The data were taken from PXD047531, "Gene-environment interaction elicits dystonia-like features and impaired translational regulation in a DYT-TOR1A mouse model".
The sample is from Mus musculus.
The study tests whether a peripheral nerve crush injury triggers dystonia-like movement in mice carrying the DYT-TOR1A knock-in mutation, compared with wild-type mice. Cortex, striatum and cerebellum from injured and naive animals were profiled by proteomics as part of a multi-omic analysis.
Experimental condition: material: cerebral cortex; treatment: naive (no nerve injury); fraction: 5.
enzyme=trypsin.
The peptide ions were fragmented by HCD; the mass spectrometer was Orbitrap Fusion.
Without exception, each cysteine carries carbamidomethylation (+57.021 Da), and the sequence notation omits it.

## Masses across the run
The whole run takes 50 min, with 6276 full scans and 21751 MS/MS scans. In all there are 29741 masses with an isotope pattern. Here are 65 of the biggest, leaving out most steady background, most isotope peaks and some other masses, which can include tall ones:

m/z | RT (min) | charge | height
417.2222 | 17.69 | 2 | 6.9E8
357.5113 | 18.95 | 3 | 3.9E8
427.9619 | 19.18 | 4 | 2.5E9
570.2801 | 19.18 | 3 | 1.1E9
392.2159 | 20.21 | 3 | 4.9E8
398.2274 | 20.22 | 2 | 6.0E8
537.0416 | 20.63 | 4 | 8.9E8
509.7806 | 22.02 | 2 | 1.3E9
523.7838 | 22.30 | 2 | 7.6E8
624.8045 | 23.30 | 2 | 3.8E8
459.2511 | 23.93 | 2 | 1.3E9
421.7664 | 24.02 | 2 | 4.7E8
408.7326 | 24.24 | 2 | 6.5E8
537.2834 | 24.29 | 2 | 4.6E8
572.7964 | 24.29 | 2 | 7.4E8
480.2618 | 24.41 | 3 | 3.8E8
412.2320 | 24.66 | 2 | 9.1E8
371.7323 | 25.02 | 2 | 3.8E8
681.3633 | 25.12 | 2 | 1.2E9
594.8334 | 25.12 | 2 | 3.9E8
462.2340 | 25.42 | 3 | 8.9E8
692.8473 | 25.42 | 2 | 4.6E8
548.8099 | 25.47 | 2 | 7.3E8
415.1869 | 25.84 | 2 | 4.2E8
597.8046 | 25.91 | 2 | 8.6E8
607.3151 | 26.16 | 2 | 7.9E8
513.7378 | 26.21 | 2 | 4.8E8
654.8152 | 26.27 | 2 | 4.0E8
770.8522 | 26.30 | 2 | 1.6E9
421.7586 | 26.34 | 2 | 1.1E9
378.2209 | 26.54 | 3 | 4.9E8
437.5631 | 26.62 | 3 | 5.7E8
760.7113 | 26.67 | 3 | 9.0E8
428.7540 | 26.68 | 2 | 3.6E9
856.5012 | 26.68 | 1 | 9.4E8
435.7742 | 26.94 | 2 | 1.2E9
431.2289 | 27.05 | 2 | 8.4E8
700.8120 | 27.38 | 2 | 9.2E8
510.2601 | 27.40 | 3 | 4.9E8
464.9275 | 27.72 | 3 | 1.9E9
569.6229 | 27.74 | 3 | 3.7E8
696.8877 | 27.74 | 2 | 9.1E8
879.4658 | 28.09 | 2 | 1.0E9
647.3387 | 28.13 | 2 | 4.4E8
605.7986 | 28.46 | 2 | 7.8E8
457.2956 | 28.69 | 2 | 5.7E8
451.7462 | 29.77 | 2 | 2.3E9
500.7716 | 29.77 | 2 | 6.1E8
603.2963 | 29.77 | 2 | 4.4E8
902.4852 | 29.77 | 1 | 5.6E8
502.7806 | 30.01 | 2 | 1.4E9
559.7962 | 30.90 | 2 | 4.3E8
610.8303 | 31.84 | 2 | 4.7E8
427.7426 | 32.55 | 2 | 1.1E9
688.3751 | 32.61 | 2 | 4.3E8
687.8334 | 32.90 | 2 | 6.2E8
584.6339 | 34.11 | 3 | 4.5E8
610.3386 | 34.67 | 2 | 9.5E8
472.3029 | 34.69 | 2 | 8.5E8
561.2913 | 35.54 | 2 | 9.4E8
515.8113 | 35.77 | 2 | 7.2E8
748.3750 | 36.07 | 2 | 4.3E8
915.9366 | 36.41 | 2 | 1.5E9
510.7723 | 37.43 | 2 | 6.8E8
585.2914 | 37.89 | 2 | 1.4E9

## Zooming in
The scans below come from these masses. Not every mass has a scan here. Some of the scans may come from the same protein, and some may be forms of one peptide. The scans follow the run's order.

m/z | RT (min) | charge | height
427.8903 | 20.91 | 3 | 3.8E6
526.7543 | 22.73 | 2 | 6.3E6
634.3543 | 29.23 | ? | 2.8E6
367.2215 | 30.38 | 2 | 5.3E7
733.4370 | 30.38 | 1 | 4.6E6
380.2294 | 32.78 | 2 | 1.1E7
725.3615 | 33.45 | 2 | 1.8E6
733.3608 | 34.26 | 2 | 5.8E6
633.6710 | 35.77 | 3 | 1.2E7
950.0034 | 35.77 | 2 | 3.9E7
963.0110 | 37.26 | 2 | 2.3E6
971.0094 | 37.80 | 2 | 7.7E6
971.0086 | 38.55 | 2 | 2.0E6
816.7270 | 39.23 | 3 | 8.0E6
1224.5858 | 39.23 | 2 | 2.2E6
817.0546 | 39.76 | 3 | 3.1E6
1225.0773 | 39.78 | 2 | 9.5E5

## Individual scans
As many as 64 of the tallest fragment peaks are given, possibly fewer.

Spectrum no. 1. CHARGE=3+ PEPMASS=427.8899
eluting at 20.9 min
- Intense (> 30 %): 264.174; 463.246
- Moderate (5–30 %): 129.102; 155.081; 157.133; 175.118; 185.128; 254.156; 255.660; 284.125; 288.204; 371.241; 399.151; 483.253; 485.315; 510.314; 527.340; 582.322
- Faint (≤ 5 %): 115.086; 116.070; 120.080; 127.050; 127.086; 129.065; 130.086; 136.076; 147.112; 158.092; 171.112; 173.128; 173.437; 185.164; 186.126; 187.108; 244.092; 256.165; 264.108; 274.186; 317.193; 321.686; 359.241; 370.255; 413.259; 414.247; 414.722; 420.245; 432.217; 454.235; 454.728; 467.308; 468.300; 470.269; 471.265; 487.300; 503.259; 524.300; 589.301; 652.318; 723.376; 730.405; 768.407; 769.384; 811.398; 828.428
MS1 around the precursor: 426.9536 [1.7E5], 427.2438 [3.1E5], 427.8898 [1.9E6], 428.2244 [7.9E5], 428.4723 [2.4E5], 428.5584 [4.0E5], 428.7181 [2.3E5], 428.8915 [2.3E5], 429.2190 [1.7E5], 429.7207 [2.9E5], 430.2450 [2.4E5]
Top candidate: LAGDPGEDPRVR
P(correct): 99%
Close rivals: nothing close
Peaks accounted for: 127.086 int. PG-CO | 129.065 int. AG | 155.081 int. PG | 157.133 a2 | 158.092 y1-NH3 | 175.118 y1 | 185.128 b2 | 244.092 int. AGD | 255.660 y4-NH3^2 | 264.174 y4^2 | 274.186 y2 | 284.125 int. PGE | 321.686 y5^2 | 399.151 int. DPGE | 413.259 y3-NH3 | 414.722 y7^2 | 454.235 b5 | 454.728 y8-NH3^2 | 463.246 y8^2 | 510.314 y4-NH3 | 527.340 y4 | 811.398 y7-NH3 | 828.428 y7

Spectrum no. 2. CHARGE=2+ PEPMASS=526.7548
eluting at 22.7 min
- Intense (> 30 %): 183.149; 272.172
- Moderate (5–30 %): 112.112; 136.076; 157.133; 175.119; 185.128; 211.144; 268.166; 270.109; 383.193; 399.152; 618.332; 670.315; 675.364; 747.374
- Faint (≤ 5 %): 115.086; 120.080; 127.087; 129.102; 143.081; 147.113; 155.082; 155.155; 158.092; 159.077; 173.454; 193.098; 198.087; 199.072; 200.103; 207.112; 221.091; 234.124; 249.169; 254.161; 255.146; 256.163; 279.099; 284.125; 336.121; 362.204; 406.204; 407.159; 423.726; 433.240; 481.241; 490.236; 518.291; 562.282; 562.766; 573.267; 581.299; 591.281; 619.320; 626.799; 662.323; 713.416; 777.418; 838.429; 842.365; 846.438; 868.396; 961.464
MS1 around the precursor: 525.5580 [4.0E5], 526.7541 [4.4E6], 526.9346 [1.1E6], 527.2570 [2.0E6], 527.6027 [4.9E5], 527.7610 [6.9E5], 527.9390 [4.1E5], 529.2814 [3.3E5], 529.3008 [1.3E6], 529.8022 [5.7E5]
Top candidate: [Delta:H(2)C(2)]-LAGDPGEDPR
P(correct): 90%
Close rivals: nothing close
Peaks accounted for: 112.112 a1 | 127.087 int. PG-CO | 155.082 int. PG | 158.092 y1-NH3 | 175.119 y1 | 183.149 a2 | 211.144 b2 | 254.161 y2-H2O | 255.146 y2-NH3 | 268.166 b3 | 270.109 int. GDP | 272.172 y2 | 284.125 int. PGE | 383.193 b4 | 399.152 int. DPGE | 573.267 y5 | 670.315 y6 | 842.365 y8

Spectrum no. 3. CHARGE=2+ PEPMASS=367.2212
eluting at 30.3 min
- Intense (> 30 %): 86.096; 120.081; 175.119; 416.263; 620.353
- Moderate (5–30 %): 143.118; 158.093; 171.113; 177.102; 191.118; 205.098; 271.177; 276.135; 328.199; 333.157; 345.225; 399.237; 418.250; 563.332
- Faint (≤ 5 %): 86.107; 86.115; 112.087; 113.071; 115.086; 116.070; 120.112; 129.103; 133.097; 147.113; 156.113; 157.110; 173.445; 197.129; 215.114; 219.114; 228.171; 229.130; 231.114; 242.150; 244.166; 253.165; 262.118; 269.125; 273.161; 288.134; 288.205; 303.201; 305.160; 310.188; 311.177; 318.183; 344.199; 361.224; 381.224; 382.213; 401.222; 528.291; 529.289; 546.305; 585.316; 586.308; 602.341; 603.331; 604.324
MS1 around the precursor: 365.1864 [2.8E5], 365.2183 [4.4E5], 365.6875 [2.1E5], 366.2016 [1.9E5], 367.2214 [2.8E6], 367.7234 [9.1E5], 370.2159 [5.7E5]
Top candidate: LGFAGLR
P(correct): 99%
Close rivals: nothing close
Peaks accounted for: 86.096 imm(L/I) | 112.087 imm(R-NH3) | 120.081 imm(F) | 143.118 a2 | 157.110 y1-H2O | 158.093 y1-NH3 | 171.113 b2 | 175.119 y1 | 177.102 int. GF-CO | 191.118 int. FA-CO | 205.098 int. GF | 219.114 int. FA | 242.150 int. AGL | 271.177 y2-NH3 | 276.135 int. GFA | 288.205 y2 | 318.183 b3 | 328.199 y3-NH3 | 333.157 int. GFAG | 345.225 y3 | 399.237 y4-NH3 | 416.263 y4 | 546.305 y5-NH3 | 563.332 y5 | 603.331 y6-NH3 | 620.353 y6

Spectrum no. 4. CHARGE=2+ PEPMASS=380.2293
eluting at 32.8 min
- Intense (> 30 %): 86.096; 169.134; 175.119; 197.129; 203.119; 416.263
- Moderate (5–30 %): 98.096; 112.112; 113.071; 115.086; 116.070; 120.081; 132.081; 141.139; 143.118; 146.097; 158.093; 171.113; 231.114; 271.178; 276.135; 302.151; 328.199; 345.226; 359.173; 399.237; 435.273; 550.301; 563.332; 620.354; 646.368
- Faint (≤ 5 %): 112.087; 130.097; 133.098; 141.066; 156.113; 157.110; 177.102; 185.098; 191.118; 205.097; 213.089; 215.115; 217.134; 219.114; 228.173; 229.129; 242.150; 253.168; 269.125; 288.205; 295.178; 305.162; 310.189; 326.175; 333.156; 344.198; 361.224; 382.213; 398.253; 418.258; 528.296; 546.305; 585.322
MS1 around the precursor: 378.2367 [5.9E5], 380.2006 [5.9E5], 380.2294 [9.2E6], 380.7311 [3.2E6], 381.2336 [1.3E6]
Compared with scan 3, the neutral mass is about 26.02 Da heavier. The peaks in common include that scan's y1, y2, y3, y4, y5 and y6. Shifted by that mass: that scan's b2 to 197.129, b3 to 344.198.
Top candidate: [Delta:H(2)C(2)]-LGFAGLR
P(correct): 90%
Close rivals: nothing close
Peaks accounted for: 86.096 imm(L/I) | 112.087 imm(R-NH3) | 112.112 a1 | 120.081 imm(F) | 143.118 int. GL-CO | 157.110 y1-H2O | 158.093 y1-NH3 | 169.134 a2 | 171.113 int. GL | 175.119 y1 | 177.102 int. GF-CO | 191.118 int. FA-CO | 197.129 b2 | 205.097 int. GF | 219.114 int. FA | 242.150 int. AGL | 271.178 y2-NH3 | 276.135 int. GFA | 288.205 y2 | 328.199 y3-NH3 | 333.156 int. GFAG | 344.198 b3 | 345.226 y3 | 398.253 y4-H2O | 399.237 y4-NH3 | 416.263 y4 | 546.305 y5-NH3 | 563.332 y5 | 620.354 y6

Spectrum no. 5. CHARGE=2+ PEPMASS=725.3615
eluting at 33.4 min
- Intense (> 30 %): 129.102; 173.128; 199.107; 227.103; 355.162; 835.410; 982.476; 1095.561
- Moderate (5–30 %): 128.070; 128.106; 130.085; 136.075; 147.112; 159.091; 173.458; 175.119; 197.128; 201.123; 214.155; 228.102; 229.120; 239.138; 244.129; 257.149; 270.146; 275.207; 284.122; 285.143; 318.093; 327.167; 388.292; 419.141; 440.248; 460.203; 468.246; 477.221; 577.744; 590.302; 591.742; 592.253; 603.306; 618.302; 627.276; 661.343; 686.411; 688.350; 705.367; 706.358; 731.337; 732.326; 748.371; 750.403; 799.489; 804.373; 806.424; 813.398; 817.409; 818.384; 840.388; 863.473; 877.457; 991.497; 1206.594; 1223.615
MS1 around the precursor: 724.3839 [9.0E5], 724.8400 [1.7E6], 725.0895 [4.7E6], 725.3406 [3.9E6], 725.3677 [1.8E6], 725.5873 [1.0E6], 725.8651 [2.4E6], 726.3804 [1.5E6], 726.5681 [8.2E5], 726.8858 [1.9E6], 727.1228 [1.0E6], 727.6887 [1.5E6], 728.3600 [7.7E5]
Top candidate: [Delta:H(2)C(2)]-AEQLFSSALCAAR
P(correct): 85%
Close rivals: nothing close
Peaks accounted for: 175.119 y1 | 199.107 a2 | 227.103 b2 | 327.167 a3 | 355.162 b3 | 440.248 a4 | 460.203 y4-NH3 | 468.246 b4 | 477.221 y4 | 590.302 y5 | 603.306 y11-H2O^2 | 661.343 y6 | 731.337 y7-NH3 | 748.371 y7 | 817.409 y8-H2O | 818.384 y8-NH3 | 835.410 y8 | 982.476 y9 | 1095.561 y10 | 1206.594 y11-NH3 | 1223.615 y11

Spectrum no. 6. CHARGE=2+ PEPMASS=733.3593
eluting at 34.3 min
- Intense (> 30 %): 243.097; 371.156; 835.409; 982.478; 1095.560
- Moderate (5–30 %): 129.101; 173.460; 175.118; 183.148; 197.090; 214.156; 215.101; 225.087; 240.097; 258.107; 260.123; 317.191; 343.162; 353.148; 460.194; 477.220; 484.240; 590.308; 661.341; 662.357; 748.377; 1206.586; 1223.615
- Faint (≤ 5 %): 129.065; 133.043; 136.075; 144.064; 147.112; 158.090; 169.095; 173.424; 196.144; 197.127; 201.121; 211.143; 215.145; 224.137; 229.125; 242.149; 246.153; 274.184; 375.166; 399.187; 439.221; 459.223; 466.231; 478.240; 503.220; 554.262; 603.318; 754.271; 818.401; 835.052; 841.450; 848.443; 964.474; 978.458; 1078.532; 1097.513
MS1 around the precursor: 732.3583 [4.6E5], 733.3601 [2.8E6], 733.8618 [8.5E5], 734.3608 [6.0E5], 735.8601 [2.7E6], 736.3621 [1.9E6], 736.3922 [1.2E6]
Compared with scan 5, this peptide measures about 16.00 Da heavier. The peaks in common include that scan's y4, y5, y6, y7, y8, y9, y10 and y11. Shifted by that mass: scan 5's b2 to 243.097, b3 to 371.156, b4 to 484.240.
Top candidate: [Acetyl]-AEQLFSSALCAAR
P(correct): 85%
Close rivals: nothing close
Peaks accounted for: 133.043 imm(C(cam)) | 158.090 y1-NH3 | 175.118 y1 | 214.156 int. QL-CO | 215.101 a2 | 225.087 b2-H2O | 240.097 int. EQ-H2O | 242.149 int. QL | 243.097 b2 | 246.153 y2 | 258.107 int. EQ | 317.191 y3 | 343.162 a3 | 353.148 b3-H2O | 371.156 b3 | 460.194 y4-NH3 | 466.231 b4-H2O | 477.220 y4 | 484.240 b4 | 590.308 y5 | 661.341 y6 | 748.377 y7 | 835.409 y8 | 964.474 y9-H2O | 982.478 y9 | 1078.532 y10-NH3 | 1095.560 y10 | 1206.586 y11-NH3 | 1223.615 y11

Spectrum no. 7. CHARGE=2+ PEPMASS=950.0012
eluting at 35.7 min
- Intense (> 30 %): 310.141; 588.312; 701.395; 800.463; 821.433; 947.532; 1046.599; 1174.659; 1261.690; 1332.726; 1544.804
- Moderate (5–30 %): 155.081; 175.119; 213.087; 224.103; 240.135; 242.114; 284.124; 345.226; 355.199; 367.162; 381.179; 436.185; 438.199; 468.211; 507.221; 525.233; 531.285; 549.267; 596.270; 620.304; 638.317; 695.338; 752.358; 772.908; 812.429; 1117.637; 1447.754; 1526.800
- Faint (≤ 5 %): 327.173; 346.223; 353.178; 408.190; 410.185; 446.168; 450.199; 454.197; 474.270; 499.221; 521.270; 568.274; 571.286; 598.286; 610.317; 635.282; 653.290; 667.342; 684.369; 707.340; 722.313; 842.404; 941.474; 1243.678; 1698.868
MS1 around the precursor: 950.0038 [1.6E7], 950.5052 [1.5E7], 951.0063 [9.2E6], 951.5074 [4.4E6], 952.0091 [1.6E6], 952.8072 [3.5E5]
Top candidate: LSGPPDASGAVFVLGGEGLR
P(correct): 99%
Close rivals: nothing close
Peaks accounted for: 155.081 int. GP | 175.119 y1 | 213.087 int. PD | 224.103 int. SGP-H2O | 240.135 b3-H2O | 242.114 int. SGP | 284.124 int. PDA | 310.141 int. PPD | 345.226 y3 | 355.199 b4 | 367.162 int. GPPD | 381.179 int. PPDA | 468.211 int. PPDAS | 474.270 y4 | 525.233 int. PPDASG | 531.285 y5 | 549.267 b6-H2O | 571.286 y6-NH3 | 588.312 y6 | 610.317 a7 | 620.304 b7-H2O | 638.317 b7 | 684.369 y7-NH3 | 701.395 y7 | 707.340 b8-H2O | 772.908 y16^2 | 800.463 y8 | 812.429 y17-H2O^2 | 821.433 y17^2 | 947.532 y9 | 1046.599 y10 | 1117.637 y11 | 1174.659 y12 | 1243.678 y13-H2O | 1261.690 y13 | 1332.726 y14 | 1447.754 y15 | 1526.800 y16-H2O | 1544.804 y16 | 1698.868 y18

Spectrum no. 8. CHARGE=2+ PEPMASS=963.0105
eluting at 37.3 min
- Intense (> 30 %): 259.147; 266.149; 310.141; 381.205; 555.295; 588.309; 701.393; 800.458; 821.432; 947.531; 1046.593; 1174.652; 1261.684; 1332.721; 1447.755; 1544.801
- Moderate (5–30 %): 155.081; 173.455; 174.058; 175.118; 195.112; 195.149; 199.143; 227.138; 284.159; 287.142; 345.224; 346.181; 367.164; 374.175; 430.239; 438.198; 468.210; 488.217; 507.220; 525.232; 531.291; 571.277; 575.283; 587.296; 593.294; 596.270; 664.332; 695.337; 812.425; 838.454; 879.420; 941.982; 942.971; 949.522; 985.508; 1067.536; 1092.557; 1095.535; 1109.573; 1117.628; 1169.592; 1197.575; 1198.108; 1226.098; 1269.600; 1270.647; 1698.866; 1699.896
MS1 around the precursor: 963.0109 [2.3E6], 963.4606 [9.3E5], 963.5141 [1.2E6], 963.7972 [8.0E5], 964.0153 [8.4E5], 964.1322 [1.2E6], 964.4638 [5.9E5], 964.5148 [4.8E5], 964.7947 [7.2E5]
Compared with scan 7, this peptide measures about 26.02 Da heavier. Shared peaks include scan 7's y11, y12, y13, y14, y15, y16, y17^2 and y18. Moved by the same mass: scan 7's b7 to 664.332.
Top candidate: [Delta:H(2)C(2)]-LSGPPDASGAVFVLGGEGLR
P(correct): 85%
Close rivals: nothing close
Peaks accounted for: 155.081 int. GP | 175.118 y1 | 195.112 int. PP | 199.143 a2 | 227.138 b2 | 266.149 b3-H2O | 284.159 b3 | 310.141 int. PPD | 345.224 y3 | 468.210 int. PPDAS | 525.232 int. PPDASG | 531.291 y5 | 571.277 y6-NH3 | 575.283 b6-H2O | 588.309 y6 | 593.294 b6 | 664.332 b7 | 701.393 y7 | 800.458 y8 | 812.425 y17-H2O^2 | 821.432 y17^2 | 879.420 b10 | 947.531 y9 | 1046.593 y10 | 1117.628 y11 | 1174.652 y12 | 1261.684 y13 | 1332.721 y14 | 1447.755 y15 | 1544.801 y16 | 1698.866 y18

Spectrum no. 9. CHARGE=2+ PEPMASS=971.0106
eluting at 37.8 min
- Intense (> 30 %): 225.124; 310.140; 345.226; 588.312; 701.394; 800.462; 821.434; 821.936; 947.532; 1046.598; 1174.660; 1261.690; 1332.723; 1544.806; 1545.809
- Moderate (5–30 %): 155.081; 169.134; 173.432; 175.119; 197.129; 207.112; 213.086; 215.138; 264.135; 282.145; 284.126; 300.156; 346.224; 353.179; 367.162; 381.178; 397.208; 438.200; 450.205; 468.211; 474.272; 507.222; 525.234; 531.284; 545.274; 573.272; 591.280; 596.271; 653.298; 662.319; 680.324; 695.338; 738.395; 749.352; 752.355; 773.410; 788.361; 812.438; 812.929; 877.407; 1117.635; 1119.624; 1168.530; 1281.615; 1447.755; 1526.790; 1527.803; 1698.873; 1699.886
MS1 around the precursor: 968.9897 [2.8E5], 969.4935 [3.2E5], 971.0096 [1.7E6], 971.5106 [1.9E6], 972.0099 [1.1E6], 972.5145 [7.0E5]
Against scan 7, the neutral mass is about 42.02 Da heavier. Recurring here: scan 7's y11, y12, y13, y14, y15, y16, y17^2 and y18. Moved by the same mass: scan 7's b4 to 397.208, b7 to 680.324.
Top candidate: [Acetyl]-LSGPPDASGAVFVLGGEGLR
P(correct): 65%
Close rivals: nothing close
Peaks accounted for: 155.081 int. GP | 175.119 y1 | 213.086 int. PD | 215.138 a2 | 225.124 b2-H2O | 282.145 b3-H2O | 284.126 int. PDA | 300.156 b3 | 310.140 int. PPD | 345.226 y3 | 367.162 int. GPPD | 381.178 int. PPDA | 397.208 b4 | 468.211 int. PPDAS | 474.272 y4 | 525.234 int. PPDASG | 531.284 y5 | 588.312 y6 | 591.280 b6-H2O | 662.319 b7-H2O | 680.324 b7 | 701.394 y7 | 749.352 b8-H2O | 800.462 y8 | 821.434 y17^2 | 821.936 y17^2 isotope | 877.407 b10-H2O | 947.532 y9 | 1046.598 y10 | 1117.635 y11 | 1174.660 y12 | 1261.690 y13 | 1332.723 y14 | 1447.755 y15 | 1526.790 y16-H2O | 1527.803 y16-H2O isotope | 1544.806 y16 | 1545.809 y16 isotope | 1698.873 y18 | 1699.886 y18 isotope

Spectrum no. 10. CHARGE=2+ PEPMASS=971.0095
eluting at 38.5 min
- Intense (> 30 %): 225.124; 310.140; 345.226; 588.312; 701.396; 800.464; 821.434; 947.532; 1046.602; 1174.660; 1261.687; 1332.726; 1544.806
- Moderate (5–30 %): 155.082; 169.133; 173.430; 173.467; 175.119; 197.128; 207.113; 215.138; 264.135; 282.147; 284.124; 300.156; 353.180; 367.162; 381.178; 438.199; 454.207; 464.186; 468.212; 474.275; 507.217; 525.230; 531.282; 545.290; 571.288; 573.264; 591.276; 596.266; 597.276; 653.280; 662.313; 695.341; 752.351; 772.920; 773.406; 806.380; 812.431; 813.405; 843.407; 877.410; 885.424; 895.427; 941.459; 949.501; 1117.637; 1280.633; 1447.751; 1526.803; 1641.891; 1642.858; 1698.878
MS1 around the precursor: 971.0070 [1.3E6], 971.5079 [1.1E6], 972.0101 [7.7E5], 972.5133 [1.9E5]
Against scan 7, this peptide measures about 42.02 Da heavier. Shared peaks include that scan's y12, y13, y14, y15, y16, y16^2, y17^2 and y18.
Top candidate: [Acetyl]-LSGPPDASGAVFVLGGEGLR
P(correct): 60%
Close rivals: nothing close
Peaks accounted for: 155.082 int. GP | 175.119 y1 | 215.138 a2 | 225.124 b2-H2O | 282.147 b3-H2O | 284.124 int. PDA | 300.156 b3 | 310.140 int. PPD | 345.226 y3 | 367.162 int. GPPD | 381.178 int. PPDA | 468.212 int. PPDAS | 474.275 y4 | 525.230 int. PPDASG | 531.282 y5 | 571.288 y6-NH3 | 588.312 y6 | 591.276 b6-H2O | 662.313 b7-H2O | 701.396 y7 | 772.920 y16^2 | 800.464 y8 | 806.380 b9-H2O | 812.431 y17-H2O^2 | 821.434 y17^2 | 877.410 b10-H2O | 895.427 b10 | 947.532 y9 | 1046.602 y10 | 1117.637 y11 | 1174.660 y12 | 1261.687 y13 | 1332.726 y14 | 1447.751 y15 | 1526.803 y16-H2O | 1544.806 y16 | 1698.878 y18

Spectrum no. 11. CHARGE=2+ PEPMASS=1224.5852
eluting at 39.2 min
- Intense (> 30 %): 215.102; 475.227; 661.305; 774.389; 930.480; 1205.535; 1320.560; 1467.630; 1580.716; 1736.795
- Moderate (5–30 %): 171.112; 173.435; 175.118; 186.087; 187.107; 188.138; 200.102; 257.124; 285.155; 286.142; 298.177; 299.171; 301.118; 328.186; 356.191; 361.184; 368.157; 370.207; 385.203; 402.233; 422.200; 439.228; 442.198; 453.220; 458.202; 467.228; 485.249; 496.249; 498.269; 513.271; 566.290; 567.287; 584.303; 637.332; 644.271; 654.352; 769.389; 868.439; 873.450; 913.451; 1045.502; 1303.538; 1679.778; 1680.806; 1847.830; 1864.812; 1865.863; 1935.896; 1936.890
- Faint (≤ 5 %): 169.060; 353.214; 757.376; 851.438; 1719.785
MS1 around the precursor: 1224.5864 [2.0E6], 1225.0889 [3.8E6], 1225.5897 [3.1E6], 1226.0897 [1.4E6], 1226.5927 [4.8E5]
Top candidate: DVLGQAQGVLFDCDGVLWNGER
P(correct): 99%
Close rivals: nothing close
Peaks accounted for: 171.112 int. LG | 175.118 y1 | 186.087 int. GQ | 187.107 a2 | 200.102 int. QA | 215.102 b2 | 257.124 int. GQA | 285.155 int. QGV | 299.171 int. LGQ | 328.186 b3 | 356.191 int. AQGV | 361.184 y3 | 370.207 int. LGQA | 385.203 b4 | 458.202 y4-NH3 | 475.227 y4 | 513.271 b5 | 566.290 b6-H2O | 584.303 b6 | 644.271 y5-NH3 | 661.305 y5 | 769.389 b8 | 774.389 y6 | 868.439 b9 | 873.450 y7 | 913.451 y8-NH3 | 930.480 y8 | 1045.502 y9 | 1205.535 y10 | 1303.538 y11-NH3 | 1320.560 y11 | 1467.630 y12 | 1580.716 y13 | 1679.778 y14 | 1719.785 y15-NH3 | 1736.795 y15 | 1847.830 y16-NH3 | 1935.896 y17 | 1936.890 y17 isotope

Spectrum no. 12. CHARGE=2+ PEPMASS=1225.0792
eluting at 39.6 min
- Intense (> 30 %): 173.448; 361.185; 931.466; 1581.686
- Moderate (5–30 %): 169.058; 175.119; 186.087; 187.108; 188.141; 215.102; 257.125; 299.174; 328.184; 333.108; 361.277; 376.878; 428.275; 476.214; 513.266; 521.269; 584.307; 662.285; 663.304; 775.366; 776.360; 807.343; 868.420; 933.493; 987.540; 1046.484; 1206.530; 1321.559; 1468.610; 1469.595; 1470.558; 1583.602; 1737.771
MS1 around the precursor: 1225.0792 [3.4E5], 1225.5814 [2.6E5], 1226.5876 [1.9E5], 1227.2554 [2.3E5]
Relative to scan 11, the neutral mass is about 0.99 Da heavier. Shared peaks include that scan's b2, b3, b5, b6, y1 and y3. Shifted by that mass: scan 11's y4 to 476.214, y5 to 662.285, y6 to 775.366, y8 to 931.466, y9 to 1046.484.
Top candidate: DVLGQAQGVLFDCDGVLWN[Deamidated]GER
P(correct): 99%
Close rivals: nothing close
Peaks accounted for: 175.119 y1 | 186.087 int. GQ | 187.108 a2 | 215.102 b2 | 257.125 int. GQA | 299.174 int. LGQ | 328.184 b3 | 361.185 y3 | 476.214 y4 | 513.266 b5 | 584.307 b6 | 662.285 y5 | 775.366 y6 | 931.466 y8 | 1046.484 y9 | 1206.530 y10 | 1321.559 y11 | 1468.610 y12 | 1581.686 y13 | 1737.771 y15

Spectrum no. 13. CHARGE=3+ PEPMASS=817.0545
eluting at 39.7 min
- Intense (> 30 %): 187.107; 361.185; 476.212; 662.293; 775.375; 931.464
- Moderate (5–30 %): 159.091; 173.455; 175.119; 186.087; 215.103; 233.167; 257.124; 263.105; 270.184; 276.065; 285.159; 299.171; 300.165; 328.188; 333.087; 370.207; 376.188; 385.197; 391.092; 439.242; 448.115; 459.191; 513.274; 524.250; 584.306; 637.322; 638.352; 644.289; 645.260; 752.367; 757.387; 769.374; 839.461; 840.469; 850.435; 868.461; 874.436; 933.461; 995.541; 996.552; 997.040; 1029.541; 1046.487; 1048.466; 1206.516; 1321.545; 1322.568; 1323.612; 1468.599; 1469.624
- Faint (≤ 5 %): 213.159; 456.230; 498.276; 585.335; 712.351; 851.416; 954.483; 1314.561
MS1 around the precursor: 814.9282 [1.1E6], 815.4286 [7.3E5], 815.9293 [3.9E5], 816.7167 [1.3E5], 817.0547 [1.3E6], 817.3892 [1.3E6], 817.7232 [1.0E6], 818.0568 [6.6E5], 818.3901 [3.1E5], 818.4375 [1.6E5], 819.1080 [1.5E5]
The same neutral mass as scan 12, at another charge and at about the same time. The peaks in common include that scan's y4, y5, y6, y8, y9, y10, y11 and y12.
Top candidate: DVLGQAQGVLFDCDGVLWN[Deamidated]GER
P(correct): 99%
Close rivals: nothing close
Peaks accounted for: 159.091 imm(W) | 175.119 y1 | 186.087 int. GQ | 187.107 a2 | 213.159 int. VL | 215.103 b2 | 257.124 int. GQA | 263.105 int. FD | 270.184 int. VLG | 276.065 int. DC | 285.159 int. QGV | 299.171 int. LGQ | 328.188 b3 | 333.087 int. CDG | 361.185 y3 | 370.207 int. LGQA | 376.188 int. LFD | 391.092 int. DCD | 448.115 int. DCDG | 459.191 y4-NH3 | 476.212 y4 | 513.274 b5 | 584.306 b6 | 644.289 y5-H2O | 645.260 y5-NH3 | 662.293 y5 | 712.351 b7 | 752.367 b8-NH3 | 769.374 b8 | 775.375 y6 | 850.435 b9-H2O | 851.416 b9-NH3 | 868.461 b9 | 874.436 y7 | 931.464 y8 | 1046.487 y9 | 1206.516 y10 | 1321.545 y11 | 1468.599 y12

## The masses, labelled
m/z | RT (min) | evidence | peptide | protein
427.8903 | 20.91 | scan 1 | LAGDPGEDPRVR | Pdxp
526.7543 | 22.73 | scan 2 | [Delta:H(2)C(2)]-LAGDPGEDPR | Pdxp
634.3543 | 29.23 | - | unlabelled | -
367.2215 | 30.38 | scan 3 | LGFAGLR | Pdxp
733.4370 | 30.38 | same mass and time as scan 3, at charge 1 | LGFAGLR | Pdxp
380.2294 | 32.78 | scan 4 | [Delta:H(2)C(2)]-LGFAGLR | Pdxp
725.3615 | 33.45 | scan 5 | [Delta:H(2)C(2)]-AEQLFSSALCAAR | Pdxp
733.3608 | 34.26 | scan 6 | [Acetyl]-AEQLFSSALCAAR | Pdxp
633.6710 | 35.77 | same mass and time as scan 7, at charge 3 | LSGPPDASGAVFVLGGEGLR | Pdxp
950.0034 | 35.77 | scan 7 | LSGPPDASGAVFVLGGEGLR | Pdxp
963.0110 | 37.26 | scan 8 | [Delta:H(2)C(2)]-LSGPPDASGAVFVLGGEGLR | Pdxp
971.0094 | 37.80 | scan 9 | [Acetyl]-LSGPPDASGAVFVLGGEGLR (uncertain) | Pdxp, if the peptide is right
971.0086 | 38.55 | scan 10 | [Acetyl]-LSGPPDASGAVFVLGGEGLR (uncertain) | Pdxp, if the peptide is right
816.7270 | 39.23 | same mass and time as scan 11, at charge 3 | DVLGQAQGVLFDCDGVLWNGER | Pdxp
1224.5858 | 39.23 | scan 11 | DVLGQAQGVLFDCDGVLWNGER | Pdxp
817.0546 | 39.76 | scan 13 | DVLGQAQGVLFDCDGVLWN[Deamidated]GER | Pdxp
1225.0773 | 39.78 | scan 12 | DVLGQAQGVLFDCDGVLWN[Deamidated]GER | Pdxp

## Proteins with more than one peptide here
- Scans 1, 2, 3, 4, 5, 6, 7, 8, 11, 12 and 13: 6 peptides of Chronophin (Pdxp, P60487). These scans cover residues 14-35, 75-94, 100-119 and 129-140 of its 292 residues. Scans 9 and 10 may belong here too.